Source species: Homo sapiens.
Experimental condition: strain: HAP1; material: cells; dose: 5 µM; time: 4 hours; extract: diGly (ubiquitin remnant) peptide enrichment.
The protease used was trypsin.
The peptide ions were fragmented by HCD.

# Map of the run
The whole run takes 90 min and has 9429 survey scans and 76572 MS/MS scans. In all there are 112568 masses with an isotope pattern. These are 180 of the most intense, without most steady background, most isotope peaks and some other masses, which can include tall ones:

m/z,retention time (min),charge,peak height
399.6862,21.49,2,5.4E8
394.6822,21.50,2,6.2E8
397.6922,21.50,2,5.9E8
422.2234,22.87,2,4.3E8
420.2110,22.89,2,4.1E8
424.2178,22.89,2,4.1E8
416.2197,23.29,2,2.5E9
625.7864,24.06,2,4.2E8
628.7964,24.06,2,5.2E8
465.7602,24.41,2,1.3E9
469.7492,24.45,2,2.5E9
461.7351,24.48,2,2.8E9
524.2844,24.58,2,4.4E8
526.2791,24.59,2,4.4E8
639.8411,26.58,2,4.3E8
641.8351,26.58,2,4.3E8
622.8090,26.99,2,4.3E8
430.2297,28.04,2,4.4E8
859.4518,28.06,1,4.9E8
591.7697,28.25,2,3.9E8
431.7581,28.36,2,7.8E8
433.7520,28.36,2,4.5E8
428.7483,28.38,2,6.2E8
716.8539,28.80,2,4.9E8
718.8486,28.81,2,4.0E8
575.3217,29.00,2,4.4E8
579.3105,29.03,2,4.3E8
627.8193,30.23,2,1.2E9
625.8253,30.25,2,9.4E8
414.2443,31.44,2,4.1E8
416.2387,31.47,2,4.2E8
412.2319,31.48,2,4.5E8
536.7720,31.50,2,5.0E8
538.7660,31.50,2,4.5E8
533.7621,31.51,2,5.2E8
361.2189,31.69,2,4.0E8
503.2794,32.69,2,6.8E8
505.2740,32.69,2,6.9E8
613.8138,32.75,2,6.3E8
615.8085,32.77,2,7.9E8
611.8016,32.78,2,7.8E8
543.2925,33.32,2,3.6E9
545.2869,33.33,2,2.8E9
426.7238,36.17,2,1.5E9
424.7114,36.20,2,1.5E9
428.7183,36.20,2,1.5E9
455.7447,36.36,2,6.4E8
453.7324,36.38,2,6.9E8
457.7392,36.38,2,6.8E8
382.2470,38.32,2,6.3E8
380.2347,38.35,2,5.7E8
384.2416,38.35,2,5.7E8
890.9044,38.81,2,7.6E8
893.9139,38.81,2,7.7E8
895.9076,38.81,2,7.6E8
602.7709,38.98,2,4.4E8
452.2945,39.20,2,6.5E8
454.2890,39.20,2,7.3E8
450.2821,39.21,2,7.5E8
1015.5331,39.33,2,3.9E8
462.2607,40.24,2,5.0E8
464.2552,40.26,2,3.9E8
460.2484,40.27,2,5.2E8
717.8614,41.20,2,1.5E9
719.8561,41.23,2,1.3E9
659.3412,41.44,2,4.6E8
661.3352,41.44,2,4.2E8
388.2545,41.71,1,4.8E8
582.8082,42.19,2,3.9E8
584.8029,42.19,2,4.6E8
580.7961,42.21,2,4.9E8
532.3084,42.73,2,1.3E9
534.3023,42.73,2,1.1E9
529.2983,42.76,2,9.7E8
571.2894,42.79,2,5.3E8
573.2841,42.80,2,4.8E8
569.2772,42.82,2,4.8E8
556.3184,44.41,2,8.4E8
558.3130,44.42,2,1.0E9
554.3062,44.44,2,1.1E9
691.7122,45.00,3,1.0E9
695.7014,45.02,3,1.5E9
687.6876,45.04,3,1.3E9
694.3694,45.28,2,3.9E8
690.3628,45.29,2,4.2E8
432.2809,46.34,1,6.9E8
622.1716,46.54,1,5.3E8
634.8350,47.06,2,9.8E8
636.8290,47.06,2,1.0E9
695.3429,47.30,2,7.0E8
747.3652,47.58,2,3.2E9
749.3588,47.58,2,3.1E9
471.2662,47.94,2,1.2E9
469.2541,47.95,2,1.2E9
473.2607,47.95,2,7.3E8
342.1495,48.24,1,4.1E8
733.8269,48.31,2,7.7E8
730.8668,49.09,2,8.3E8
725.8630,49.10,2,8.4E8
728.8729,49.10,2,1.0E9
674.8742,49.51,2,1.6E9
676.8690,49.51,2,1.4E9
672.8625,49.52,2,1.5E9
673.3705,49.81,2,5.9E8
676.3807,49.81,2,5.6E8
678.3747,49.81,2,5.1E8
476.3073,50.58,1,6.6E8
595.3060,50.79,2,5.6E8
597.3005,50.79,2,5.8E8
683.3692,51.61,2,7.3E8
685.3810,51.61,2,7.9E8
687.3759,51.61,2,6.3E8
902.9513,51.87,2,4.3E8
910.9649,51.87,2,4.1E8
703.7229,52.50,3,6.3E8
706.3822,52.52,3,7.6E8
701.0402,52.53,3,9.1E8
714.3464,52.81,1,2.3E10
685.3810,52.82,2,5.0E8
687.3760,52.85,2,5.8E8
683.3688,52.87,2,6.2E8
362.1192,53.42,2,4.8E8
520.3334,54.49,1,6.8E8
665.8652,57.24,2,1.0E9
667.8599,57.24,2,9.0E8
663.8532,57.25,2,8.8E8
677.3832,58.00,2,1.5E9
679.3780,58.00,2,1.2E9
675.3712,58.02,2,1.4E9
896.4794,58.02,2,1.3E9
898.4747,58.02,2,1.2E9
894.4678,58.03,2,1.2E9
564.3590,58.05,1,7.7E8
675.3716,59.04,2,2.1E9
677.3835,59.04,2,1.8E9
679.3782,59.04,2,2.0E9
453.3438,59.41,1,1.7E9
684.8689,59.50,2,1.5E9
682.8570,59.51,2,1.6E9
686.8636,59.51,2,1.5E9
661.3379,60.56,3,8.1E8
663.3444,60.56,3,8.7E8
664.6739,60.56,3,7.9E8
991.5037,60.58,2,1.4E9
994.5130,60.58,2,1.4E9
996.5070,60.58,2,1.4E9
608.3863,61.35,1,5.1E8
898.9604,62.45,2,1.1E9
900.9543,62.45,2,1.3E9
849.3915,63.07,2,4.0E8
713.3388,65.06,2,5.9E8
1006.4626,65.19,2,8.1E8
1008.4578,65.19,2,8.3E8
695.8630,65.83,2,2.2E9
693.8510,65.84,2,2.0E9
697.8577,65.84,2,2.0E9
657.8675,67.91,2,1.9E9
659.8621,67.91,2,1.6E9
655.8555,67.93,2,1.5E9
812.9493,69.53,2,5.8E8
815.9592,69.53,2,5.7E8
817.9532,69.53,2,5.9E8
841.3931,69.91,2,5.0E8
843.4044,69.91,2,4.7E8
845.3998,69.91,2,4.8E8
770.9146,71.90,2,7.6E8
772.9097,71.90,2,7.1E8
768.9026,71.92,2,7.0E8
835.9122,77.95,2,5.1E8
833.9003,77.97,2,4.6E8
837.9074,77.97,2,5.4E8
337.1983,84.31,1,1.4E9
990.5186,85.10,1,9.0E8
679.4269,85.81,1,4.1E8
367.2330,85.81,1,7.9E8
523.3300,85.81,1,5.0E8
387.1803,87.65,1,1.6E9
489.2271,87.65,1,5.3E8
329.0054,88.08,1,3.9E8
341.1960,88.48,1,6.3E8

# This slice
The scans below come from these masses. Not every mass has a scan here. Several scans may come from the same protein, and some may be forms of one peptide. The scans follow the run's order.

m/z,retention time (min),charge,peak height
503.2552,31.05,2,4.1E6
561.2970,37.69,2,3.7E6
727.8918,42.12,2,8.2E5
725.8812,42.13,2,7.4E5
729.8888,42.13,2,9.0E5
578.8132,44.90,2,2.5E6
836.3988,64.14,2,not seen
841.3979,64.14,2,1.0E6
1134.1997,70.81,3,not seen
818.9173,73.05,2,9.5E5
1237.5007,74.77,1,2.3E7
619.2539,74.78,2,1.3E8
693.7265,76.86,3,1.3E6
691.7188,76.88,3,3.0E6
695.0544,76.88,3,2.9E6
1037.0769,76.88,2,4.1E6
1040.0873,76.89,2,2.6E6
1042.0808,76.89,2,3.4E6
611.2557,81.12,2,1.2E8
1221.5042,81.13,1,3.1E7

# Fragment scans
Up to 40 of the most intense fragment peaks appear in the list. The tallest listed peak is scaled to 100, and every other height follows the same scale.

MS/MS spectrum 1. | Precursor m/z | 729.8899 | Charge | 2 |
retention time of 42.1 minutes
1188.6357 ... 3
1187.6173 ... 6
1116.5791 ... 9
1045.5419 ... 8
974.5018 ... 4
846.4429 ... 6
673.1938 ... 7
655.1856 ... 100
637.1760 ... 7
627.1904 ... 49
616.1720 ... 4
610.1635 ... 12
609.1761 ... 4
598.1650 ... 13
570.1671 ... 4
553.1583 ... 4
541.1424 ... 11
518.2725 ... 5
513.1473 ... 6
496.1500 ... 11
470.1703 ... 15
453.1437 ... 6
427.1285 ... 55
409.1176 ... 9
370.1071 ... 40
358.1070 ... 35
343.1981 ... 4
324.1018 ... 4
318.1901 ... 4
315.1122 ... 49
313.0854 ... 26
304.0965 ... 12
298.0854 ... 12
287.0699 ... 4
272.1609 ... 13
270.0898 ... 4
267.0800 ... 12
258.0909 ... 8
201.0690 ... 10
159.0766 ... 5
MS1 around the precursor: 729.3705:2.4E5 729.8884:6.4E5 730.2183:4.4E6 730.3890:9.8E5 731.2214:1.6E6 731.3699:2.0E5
Fragment annotation:
318.19: y2 +YK[Label:13C(6)15N(2)]
518.27: y4 +AE
846.44: y7 +TQV
974.50: y8 +Q
1045.54: y9 +A
1116.58: y10 +A
1187.62: y11 +A
159.08: b2 +SA
272.16: b3 +L
343.20: b4 +A
Match: SALAAAQTQVAEYK[Label:13C(6)15N(2)] (confidence 90%)

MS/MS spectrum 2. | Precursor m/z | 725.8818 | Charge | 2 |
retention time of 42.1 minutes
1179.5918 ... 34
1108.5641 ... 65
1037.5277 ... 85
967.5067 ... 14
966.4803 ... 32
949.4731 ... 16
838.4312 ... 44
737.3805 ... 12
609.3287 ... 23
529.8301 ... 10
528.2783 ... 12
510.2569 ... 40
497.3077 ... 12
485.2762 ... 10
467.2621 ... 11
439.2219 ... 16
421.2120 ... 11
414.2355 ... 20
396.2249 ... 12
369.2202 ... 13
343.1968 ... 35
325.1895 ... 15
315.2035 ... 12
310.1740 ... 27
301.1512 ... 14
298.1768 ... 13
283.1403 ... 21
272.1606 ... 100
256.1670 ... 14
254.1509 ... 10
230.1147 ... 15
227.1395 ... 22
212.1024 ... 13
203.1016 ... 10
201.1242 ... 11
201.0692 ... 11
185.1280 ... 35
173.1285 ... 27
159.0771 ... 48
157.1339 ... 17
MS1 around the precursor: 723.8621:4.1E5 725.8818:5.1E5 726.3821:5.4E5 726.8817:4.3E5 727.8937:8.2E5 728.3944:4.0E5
Against scan 1, the neutral mass is about 8.02 Da lighter. Shared peaks include scan 1's b2, b3 and b4. Moved by the same mass: scan 1's y2 to 310.17, y4 to 510.26, y7 to 838.43, y8 to 966.48, y9 to 1037.53.
Fragment annotation:
310.17: y2 +YK
439.22: y3 +E
510.26: y4 +A
609.33: y5 +V
737.38: y6 +Q
838.43: y7 +T
966.48: y8 +Q
1037.53: y9 +A
1108.56: y10 +A
1179.59: y11 +A
159.08: b2 +SA
272.16: b3 +L
343.20: b4 +A
414.24: b5 +A
485.28: b6 +A
421.21: y3-H2O
949.47: y8-NH3
254.15: b3-H2O
325.19: b4-H2O
396.22: b5-H2O
467.26: b6-H2O
315.20: a4
157.13: AL-CO internal
185.13: AL internal
212.10: QT-H2O internal
230.11: QT internal
256.17: ALA internal
283.14: AQT-H2O internal
301.15: AQT internal
Match: SALAAAQTQVAEYK (confidence 99%)

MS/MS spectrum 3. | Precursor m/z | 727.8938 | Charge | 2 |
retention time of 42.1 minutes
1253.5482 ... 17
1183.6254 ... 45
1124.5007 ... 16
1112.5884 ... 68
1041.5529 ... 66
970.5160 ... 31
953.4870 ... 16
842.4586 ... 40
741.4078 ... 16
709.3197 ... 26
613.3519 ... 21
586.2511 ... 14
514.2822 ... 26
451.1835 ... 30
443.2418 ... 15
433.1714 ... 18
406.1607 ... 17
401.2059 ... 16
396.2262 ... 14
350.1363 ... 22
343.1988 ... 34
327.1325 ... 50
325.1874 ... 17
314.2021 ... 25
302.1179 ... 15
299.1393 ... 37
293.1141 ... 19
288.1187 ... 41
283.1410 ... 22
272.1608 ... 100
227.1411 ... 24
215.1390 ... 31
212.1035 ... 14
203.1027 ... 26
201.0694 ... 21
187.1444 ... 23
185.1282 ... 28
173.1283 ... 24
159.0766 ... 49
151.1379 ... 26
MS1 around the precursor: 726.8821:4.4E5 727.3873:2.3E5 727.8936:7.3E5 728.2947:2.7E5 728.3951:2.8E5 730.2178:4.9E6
Against scan 2, this peptide measures about 4.02 Da heavier. The peaks in common include that scan's b2, b3 and b4. Moved by the same mass: scan 2's y2 to 314.20, y3 to 443.24, y4 to 514.28, y5 to 613.35, y6 to 741.41.
Fragment annotation:
151.14: y1 +K[Label:2H(4)]
314.20: y2 +Y
443.24: y3 +E
514.28: y4 +A
613.35: y5 +V
741.41: y6 +Q
842.46: y7 +T
970.52: y8 +Q
1041.55: y9 +A
1112.59: y10 +A
1183.63: y11 +A
159.08: b2 +SA
272.16: b3 +L
343.20: b4 +A
953.49: y8-NH3
325.19: b4-H2O
396.23: b5-H2O
185.13: AL internal
293.11: EY internal
Match: SALAAAQTQVAEYK[Label:2H(4)] (confidence 99%)

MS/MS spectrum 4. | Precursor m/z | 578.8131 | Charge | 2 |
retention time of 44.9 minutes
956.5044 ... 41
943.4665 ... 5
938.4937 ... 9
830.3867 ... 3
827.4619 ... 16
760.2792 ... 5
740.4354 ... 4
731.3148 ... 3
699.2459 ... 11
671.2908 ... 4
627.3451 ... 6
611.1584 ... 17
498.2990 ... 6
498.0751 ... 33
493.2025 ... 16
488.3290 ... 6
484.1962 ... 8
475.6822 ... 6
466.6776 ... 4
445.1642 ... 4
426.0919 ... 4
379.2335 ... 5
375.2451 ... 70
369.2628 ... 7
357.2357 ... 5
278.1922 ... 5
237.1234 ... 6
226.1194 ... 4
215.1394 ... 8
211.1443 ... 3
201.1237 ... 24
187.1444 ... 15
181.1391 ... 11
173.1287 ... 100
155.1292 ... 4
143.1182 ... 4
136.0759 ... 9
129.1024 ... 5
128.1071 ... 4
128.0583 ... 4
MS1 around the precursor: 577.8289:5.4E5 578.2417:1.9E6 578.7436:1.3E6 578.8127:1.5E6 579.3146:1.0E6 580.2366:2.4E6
Fragment annotation:
155.13: y1 +K[Label:13C(6)15N(2)]
369.26: y3 +TL
498.30: y4 +E
627.35: y5 +E
740.44: y6 +L
827.46: y7 +S
956.50: y8 +E
201.12: b2 +TV
938.49: y8-H2O
173.13: a2
187.14: TL-CO internal
215.14: TL internal
Match: TVESLEETLK[Label:13C(6)15N(2)] (confidence 99%)

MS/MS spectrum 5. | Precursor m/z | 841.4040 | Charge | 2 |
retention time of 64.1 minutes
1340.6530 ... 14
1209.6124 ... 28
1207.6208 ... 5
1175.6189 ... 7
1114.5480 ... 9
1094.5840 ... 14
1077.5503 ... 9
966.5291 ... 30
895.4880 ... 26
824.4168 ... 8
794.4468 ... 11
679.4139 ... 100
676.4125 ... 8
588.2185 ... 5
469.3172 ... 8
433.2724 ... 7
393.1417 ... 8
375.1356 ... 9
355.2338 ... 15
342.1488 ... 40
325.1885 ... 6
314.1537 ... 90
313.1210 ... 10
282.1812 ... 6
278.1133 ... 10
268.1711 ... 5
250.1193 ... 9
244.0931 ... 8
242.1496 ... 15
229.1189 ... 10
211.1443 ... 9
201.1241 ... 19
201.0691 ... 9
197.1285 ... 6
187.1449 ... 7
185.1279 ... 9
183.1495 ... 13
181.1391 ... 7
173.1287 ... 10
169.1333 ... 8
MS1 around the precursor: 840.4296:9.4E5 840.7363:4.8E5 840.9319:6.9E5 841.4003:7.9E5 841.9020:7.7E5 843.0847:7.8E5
Fragment annotation:
185.13: y1 +R[+10.0083]
242.15: y2 +G
355.23: y3 +L
679.41: y6 +PNI
794.45: y7 +D
895.49: y8 +T
966.53: y9 +A
1094.58: y10 +Q
1209.61: y11 +D
1340.65: y12 +M
342.15: b2 +C[+125.0477]L
588.22: b4 +MD
1077.55: y10-NH3
201.07: a1
314.15: a2
244.09: DQ internal
325.19: PNI internal
375.14: MDQ internal
Match: C[+125.0477]LMDQATDPNILGR[+10.0083] (confidence 90%)

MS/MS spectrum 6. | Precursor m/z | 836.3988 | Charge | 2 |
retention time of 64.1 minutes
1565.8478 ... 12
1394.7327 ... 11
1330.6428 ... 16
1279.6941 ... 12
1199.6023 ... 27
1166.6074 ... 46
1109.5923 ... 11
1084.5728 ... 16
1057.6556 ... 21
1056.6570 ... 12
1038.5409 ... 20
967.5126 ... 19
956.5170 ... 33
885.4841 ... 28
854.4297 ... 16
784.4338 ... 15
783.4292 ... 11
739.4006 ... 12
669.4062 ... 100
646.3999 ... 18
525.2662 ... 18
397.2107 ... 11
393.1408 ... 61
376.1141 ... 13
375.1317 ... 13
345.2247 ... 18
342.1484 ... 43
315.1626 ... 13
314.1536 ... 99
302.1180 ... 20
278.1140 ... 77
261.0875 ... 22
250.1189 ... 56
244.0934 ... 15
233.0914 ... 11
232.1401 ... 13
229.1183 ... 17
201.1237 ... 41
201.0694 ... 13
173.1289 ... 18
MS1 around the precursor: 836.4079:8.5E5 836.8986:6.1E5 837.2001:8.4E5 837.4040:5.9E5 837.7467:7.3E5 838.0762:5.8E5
Relative to scan 5, the neutral mass is about 10.01 Da lighter. Shared peaks include scan 5's b2. Moved by the same mass: scan 5's y2 to 232.14, y3 to 345.22, y6 to 669.41, y7 to 784.43, y8 to 885.48.
Fragment annotation:
232.14: y2 +GR
345.22: y3 +L
669.41: y6 +PNI
784.43: y7 +D
885.48: y8 +T
956.52: y9 +A
1084.57: y10 +Q
1199.60: y11 +D
1330.64: y12 +M
342.15: b2 +C[+125.0477]L
201.07: a1
314.15: a2
244.09: DQ internal
375.13: MDQ internal
Match: C[+125.0477]LMDQATDPNILGR (confidence 90%)
Further peaks fit a co-eluting peptide: NYDIGAALDTIQYSK [z=2] - b2 278.11, b3 393.14, y3 397.21, y4 525.27, y6 739.40, y7 854.43, y8 967.51, y9 1038.54, y11 1166.61, y12 1279.69

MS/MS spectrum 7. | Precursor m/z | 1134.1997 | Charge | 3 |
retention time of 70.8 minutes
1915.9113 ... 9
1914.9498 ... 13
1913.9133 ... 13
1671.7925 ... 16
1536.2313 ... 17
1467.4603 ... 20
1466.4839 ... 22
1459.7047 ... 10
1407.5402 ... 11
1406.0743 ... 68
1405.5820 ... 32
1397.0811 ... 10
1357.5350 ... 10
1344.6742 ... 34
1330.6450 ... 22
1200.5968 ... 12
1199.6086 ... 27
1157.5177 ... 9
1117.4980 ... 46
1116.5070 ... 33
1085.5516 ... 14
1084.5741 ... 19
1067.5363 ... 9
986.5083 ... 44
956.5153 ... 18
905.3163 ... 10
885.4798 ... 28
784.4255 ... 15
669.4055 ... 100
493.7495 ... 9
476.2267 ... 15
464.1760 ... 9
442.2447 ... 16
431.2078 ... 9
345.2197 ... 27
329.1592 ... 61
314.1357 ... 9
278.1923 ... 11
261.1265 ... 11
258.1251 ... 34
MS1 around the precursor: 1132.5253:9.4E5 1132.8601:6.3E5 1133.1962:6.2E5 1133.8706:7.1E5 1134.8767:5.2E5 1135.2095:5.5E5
Fragment annotation:
345.22: y3 +LGR
669.41: y6 +PNI
784.43: y7 +D
885.48: y8 +T
956.52: y9 +A
1084.57: y10 +Q
1199.61: y11 +D
1330.65: y12 +M
1671.79: y14 +C[+125.0477]L
1913.91: y15 +K[+114.0429]
1157.52: b11
1067.54: y10-NH3
314.14: PES internal
Match: AQEPESGLSEETQVK[+114.0429]C[+125.0477]LMDQATDPNILGR as its M+2 isotope (confidence 60%); AQEPESGLSEETQ[+0.9840]VK[+114.0429]C[+125.0477]LMDQATDPNILGR as its M+1 isotope (confidence 15%); AQ[+0.9840]EPESGLSEETQVK[+114.0429]C[+125.0477]LMDQATDPNILGR as its M+1 isotope (confidence 15%)
Deamidation and a 13C precursor both add about 1 Da.

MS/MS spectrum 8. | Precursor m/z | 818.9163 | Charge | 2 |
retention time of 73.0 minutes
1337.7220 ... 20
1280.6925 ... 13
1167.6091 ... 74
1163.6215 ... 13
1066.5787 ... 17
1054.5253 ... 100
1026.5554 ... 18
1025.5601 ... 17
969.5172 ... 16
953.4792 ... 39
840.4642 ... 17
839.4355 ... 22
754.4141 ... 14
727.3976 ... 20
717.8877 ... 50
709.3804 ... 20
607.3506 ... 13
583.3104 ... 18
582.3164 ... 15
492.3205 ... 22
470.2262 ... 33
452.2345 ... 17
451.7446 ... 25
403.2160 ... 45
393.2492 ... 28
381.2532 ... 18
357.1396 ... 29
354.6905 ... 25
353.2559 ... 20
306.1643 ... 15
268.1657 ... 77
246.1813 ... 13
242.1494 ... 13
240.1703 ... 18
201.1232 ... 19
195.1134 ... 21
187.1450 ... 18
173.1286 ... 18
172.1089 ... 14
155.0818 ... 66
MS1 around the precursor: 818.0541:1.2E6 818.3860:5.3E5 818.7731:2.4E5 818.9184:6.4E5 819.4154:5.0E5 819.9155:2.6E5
Fragment annotation:
246.18: y2 +VK
393.25: y3 +F
492.32: y4 +V
607.35: y5 +D
839.44: y7 +TM
953.48: y8 +N
1054.53: y9 +T
1167.61: y10 +L
1280.69: y11 +L
1337.72: y12 +G
717.89: y13++ +P
357.14: b4
470.23: b5 +L
583.31: b6 +L
709.38: y13-NH3++
155.08: PG internal
268.17: PGL internal
381.25: PGLL internal
Match: SDPGLLTNTMDVFVK (confidence 99%)

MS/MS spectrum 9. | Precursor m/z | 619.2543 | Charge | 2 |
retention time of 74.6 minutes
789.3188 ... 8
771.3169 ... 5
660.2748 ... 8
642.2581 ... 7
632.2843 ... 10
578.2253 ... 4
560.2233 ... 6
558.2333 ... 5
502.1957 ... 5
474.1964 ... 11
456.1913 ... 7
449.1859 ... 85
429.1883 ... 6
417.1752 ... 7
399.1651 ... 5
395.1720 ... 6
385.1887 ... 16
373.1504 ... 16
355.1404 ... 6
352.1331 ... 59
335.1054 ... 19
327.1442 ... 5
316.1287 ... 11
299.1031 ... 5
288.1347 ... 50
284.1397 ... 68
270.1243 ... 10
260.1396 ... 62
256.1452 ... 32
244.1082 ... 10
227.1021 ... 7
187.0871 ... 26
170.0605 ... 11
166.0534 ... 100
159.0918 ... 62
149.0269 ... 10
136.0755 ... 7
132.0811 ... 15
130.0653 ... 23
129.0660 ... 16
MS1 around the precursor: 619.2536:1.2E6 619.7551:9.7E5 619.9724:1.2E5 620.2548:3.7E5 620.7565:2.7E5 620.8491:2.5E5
Fragment annotation:
166.05: y1 +M[Oxidation]
352.13: y2 +W
449.19: y3 +P
578.23: y4 +E
288.13: b2 +TW
417.18: b3 +E
474.20: b4 +G
660.27: b5 +W
789.32: b6 +E
385.19: y3-CH4SO
560.22: y4-H2O
270.12: b2-H2O
399.17: b3-H2O
456.19: b4-H2O
642.26: b5-H2O
771.32: b6-H2O
260.14: a2
632.28: a5
227.10: EP internal
244.11: GW internal
256.15: PW-CO internal
284.14: PW internal
316.13: WE internal
355.14: WEG-H2O internal
373.15: WEG internal
502.20: EGWE internal
159.09: Imm-W
Match: TWEGWEPWM[Oxidation] (confidence 99%)

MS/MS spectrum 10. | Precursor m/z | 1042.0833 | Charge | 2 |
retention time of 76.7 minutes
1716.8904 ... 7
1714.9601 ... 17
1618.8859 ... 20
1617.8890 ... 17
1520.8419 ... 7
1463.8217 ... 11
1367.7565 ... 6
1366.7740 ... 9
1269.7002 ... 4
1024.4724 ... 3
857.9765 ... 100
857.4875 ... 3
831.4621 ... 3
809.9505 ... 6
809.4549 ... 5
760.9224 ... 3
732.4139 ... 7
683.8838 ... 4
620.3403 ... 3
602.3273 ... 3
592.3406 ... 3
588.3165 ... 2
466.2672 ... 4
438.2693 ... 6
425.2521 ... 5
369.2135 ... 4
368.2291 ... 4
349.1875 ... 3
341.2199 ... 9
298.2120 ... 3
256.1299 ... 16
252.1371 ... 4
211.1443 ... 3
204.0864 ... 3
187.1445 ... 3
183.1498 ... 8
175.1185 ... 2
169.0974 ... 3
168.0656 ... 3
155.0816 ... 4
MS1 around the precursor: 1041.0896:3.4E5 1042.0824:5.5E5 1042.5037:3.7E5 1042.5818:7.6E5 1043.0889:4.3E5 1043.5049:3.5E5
Fragment annotation:
298.21: y2 +LR[Label:13C(6)15N(4)]
831.46: y6
1269.70: y10
1366.77: y11 +P
683.88: y11++
1463.82: y12 +P
732.41: y12++
1520.84: y13 +G
760.92: y13++
1617.89: y14 +P
809.45: y14++
1714.96: y15 +P
857.98: y15++
256.13: b3 +TGP
369.21: b4 +L
466.27: b5 +P
620.34: b7 +PG
602.33: b7-H2O
341.22: a4
438.27: a5
155.08: GP internal
183.15: PL-CO internal
211.14: PL internal
252.14: PPG internal
349.19: PPGP internal
809.95: y14++ 13C
1618.89: y14 13C
Match: TGPLPPGPPPEIVIYQELR[Label:13C(6)15N(4)] (confidence 99%)

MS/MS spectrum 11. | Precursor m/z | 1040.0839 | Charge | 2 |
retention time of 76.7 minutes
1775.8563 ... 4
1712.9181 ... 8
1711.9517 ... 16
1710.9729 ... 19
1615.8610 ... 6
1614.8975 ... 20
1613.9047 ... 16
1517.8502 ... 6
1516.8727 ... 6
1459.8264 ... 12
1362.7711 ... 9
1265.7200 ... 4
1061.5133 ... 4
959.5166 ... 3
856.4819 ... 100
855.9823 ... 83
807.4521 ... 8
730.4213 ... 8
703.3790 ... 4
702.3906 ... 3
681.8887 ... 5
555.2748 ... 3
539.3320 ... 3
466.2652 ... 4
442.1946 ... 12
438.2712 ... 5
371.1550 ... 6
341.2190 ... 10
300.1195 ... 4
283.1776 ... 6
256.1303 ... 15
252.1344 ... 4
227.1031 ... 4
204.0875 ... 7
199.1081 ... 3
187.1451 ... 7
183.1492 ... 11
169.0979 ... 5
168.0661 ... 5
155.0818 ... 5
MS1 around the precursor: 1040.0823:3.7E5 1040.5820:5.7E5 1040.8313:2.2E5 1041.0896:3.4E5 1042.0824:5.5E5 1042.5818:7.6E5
Relative to scan 10, this peptide measures about 4.00 Da lighter. Recurring here: scan 10's b3 and b5. Shifted by that mass, divided by the ion's charge: scan 10's y10 to 1265.72, y11 to 1362.77, y11++ to 681.89, y12 to 1459.83, y12++ to 730.42.
Fragment annotation:
1265.72: y10
1362.77: y11 +P
681.89: y11++
1459.83: y12 +P
730.42: y12++
1516.87: y13 +G
1613.90: y14 +P
807.45: y14++
1710.97: y15 +P
855.98: y15++
256.13: b3 +TGP
466.27: b5 +LP
438.27: a5
155.08: GP internal
199.11: PE-CO internal
227.10: PE internal
252.13: PPG internal
856.48: y15++ 13C
1614.90: y14 13C
Match: TGPLPPGPPPEIVIYQELR[Label:13C(6)] (confidence 90%)

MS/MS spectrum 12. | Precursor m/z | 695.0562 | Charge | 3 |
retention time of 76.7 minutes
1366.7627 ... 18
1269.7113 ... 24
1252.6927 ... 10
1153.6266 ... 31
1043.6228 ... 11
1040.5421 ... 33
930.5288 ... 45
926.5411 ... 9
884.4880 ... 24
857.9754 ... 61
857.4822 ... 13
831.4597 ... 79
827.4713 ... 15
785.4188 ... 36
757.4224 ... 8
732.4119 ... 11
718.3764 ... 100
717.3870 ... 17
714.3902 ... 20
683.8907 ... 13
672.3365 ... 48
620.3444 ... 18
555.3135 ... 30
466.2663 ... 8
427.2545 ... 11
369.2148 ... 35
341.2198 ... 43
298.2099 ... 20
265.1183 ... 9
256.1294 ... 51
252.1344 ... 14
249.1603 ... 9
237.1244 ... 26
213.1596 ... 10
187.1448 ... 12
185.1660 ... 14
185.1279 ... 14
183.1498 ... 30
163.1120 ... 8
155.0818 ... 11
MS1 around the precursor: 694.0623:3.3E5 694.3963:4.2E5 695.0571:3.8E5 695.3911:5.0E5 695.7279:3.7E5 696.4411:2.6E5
Same neutral mass as scan 10, at another charge and at about the same time. Shared peaks include scan 10's b7, y2, y6, y10, y11, y11++, y12++ and y15++.
Fragment annotation:
185.13: y1 +R[Label:13C(6)15N(4)]
298.21: y2 +L
427.25: y3 +E
555.31: y4 +Q
718.38: y5 +Y
831.46: y6 +I
930.53: y7 +V
1043.62: y8 +I
1269.71: y10 +PE
1366.76: y11 +P
683.89: y11++
732.41: y12++ +P
857.98: y15++ +PPG
256.13: b3 +TGP
369.21: b4 +L
466.27: b5 +P
620.34: b7 +PG
717.39: b8 +P
1040.54: b11 +PPE
1153.63: b12 +I
1252.69: b13 +V
341.22: a4
155.08: GP internal
185.17: IV-CO internal
213.16: IV internal
252.13: PPG internal
Match: TGPLPPGPPPEIVIYQELR[Label:13C(6)15N(4)] (confidence 99%)

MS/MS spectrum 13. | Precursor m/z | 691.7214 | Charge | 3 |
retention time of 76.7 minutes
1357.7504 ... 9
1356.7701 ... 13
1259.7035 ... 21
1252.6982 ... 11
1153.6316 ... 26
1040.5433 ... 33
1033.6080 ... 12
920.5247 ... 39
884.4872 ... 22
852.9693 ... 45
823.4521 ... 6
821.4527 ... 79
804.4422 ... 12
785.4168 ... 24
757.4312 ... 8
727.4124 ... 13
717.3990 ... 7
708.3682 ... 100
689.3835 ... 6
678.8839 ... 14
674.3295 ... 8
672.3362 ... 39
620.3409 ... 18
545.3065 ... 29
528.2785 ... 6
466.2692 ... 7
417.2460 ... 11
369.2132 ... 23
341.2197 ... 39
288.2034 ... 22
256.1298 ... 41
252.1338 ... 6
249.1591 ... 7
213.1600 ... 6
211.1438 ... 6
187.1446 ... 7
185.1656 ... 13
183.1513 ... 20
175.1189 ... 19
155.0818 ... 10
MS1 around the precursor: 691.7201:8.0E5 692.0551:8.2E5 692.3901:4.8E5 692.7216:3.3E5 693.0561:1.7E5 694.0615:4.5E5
Relative to scan 11, the neutral mass is about 6.01 Da lighter. Shared peaks include scan 11's b3 and b5. Shifted by that mass, divided by the ion's charge: scan 11's y10 to 1259.70, y11 to 1356.77, y11++ to 678.88, y12++ to 727.41, y14++ to 804.44.
Fragment annotation:
175.12: y1 +R
288.20: y2 +L
417.25: y3 +E
545.31: y4 +Q
708.37: y5 +Y
821.45: y6 +I
920.52: y7 +V
1033.61: y8 +I
1259.70: y10 +PE
1356.77: y11 +P
678.88: y11++
727.41: y12++ +P
804.44: y14++ +PG
852.97: y15++ +P
256.13: b3 +TGP
369.21: b4 +L
466.27: b5 +P
620.34: b7 +PG
717.40: b8 +P
1040.54: b11 +PPE
1153.63: b12 +I
1252.70: b13 +V
528.28: y4-NH3
341.22: a4
155.08: GP internal
183.15: PL-CO internal
185.17: IV-CO internal
211.14: PL internal
213.16: IV internal
252.13: PPG internal
Match: TGPLPPGPPPEIVIYQELR (confidence 99%)

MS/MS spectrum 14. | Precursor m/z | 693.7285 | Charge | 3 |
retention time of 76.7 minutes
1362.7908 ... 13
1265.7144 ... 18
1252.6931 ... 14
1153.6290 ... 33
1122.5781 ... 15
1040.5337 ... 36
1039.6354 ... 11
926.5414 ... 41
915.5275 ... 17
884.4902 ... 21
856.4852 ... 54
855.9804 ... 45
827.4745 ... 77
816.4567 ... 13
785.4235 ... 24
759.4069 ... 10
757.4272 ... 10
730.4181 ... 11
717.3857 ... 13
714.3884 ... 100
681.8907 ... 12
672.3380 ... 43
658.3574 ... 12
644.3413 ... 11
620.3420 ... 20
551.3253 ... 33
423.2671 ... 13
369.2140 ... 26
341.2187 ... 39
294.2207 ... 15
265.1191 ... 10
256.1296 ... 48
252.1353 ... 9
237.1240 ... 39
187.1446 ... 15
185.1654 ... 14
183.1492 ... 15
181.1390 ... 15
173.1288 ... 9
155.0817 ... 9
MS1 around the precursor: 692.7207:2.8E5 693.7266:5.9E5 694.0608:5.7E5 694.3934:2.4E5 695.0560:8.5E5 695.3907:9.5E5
Same neutral mass as scan 11, at another charge and at about the same time. The peaks in common include scan 11's b3, y10, y11++, y12++ and y15++.
Fragment annotation:
181.14: y1 +R[Label:13C(6)]
294.22: y2 +L
423.27: y3 +E
551.33: y4 +Q
714.39: y5 +Y
827.47: y6 +I
926.54: y7 +V
1039.64: y8 +I
1265.71: y10 +PE
681.89: y11++ +P
730.42: y12++ +P
855.98: y15++ +PPG
256.13: b3 +TGP
369.21: b4 +L
620.34: b7 +PPG
717.39: b8 +P
1040.53: b11 +PPE
1153.63: b12 +I
1252.69: b13 +V
341.22: a4
155.08: GP internal
252.14: PPG internal
856.49: y15++ 13C
Match: TGPLPPGPPPEIVIYQELR[Label:13C(6)] (confidence 99%)

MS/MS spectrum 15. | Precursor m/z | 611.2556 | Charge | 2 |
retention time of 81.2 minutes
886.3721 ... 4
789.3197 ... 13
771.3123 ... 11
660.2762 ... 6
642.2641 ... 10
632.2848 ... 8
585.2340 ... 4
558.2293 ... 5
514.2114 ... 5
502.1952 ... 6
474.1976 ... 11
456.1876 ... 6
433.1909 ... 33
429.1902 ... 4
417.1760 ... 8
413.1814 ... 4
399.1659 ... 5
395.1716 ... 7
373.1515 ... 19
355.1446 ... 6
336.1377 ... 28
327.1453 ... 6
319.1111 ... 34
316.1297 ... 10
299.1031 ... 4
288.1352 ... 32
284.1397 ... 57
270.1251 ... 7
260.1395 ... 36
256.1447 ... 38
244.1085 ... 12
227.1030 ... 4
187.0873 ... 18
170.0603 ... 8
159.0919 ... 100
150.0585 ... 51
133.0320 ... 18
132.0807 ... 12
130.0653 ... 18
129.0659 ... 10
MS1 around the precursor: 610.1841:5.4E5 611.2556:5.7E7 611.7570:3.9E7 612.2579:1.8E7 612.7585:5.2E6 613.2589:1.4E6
Relative to scan 9, this peptide measures about 16.00 Da lighter. The peaks in common include that scan's b2, b3, b4, b5 and b6. Moved by the same mass: scan 9's y1 to 150.06, y2 to 336.14, y3 to 433.19.
Fragment annotation:
150.06: y1 +M
336.14: y2 +W
433.19: y3 +P
288.14: b2 +TW
417.18: b3 +E
474.20: b4 +G
660.28: b5 +W
789.32: b6 +E
886.37: b7 +P
270.13: b2-H2O
399.17: b3-H2O
456.19: b4-H2O
642.26: b5-H2O
771.31: b6-H2O
260.14: a2
632.28: a5
227.10: EP internal
244.11: GW internal
256.14: PW-CO internal
284.14: PW internal
316.13: WE internal
373.15: WEG internal
395.17: WEP-H2O internal
413.18: WEP internal
502.20: EGWE internal
159.09: Imm-W
Match: TWEGWEPWM (confidence 99%)

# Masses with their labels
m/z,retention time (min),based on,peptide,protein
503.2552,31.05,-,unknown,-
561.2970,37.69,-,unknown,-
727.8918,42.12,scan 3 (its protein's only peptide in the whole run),SALAAAQTQVAEYK[Label:2H(4)],GOLIM4 (rests on one peptide)
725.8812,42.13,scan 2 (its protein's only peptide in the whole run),SALAAAQTQVAEYK,GOLIM4 (rests on one peptide)
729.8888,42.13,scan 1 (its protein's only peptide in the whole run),SALAAAQTQVAEYK[Label:13C(6)15N(2)],GOLIM4 (rests on one peptide)
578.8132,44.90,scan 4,TVESLEETLK[Label:13C(6)15N(2)],PTGR1
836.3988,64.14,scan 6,C[+125.0477]LMDQATDPNILGR,PRKDC
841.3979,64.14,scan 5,C[+125.0477]LMDQATDPNILGR[+10.0083],PRKDC
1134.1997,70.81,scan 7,AQEPESGLSEETQVK[+114.0429]C[+125.0477]LMDQATDPNILGR as its M+2 isotope (uncertain),PRKDC
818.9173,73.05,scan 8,SDPGLLTNTMDVFVK,PRKDC
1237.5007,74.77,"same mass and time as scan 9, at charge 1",TWEGWEPWM[Oxidation],PRKDC
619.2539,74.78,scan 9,TWEGWEPWM[Oxidation],PRKDC
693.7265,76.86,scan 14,TGPLPPGPPPEIVIYQELR[Label:13C(6)],PTGR1
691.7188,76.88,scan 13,TGPLPPGPPPEIVIYQELR,PTGR1
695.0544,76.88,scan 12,TGPLPPGPPPEIVIYQELR[Label:13C(6)15N(4)],PTGR1
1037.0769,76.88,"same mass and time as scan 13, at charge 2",TGPLPPGPPPEIVIYQELR,PTGR1
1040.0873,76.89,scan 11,TGPLPPGPPPEIVIYQELR[Label:13C(6)],PTGR1
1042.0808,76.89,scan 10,TGPLPPGPPPEIVIYQELR[Label:13C(6)15N(4)],PTGR1
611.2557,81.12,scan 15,TWEGWEPWM,PRKDC
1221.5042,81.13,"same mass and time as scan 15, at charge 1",TWEGWEPWM,PRKDC

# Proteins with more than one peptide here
- Scans 4, 10, 11, 12, 13 and 14: 2 peptides of Prostaglandin reductase 1 (PTGR1, Q14914). These scans cover residues 195-204 and 248-266 of its 329 residues.
- Scans 5, 6, 7, 8, 9 and 15: 4 peptides of DNA-dependent protein kinase catalytic subunit (PRKDC, P78527). These scans cover residues 3993-4007 and 4091-4128 of its 4128 residues.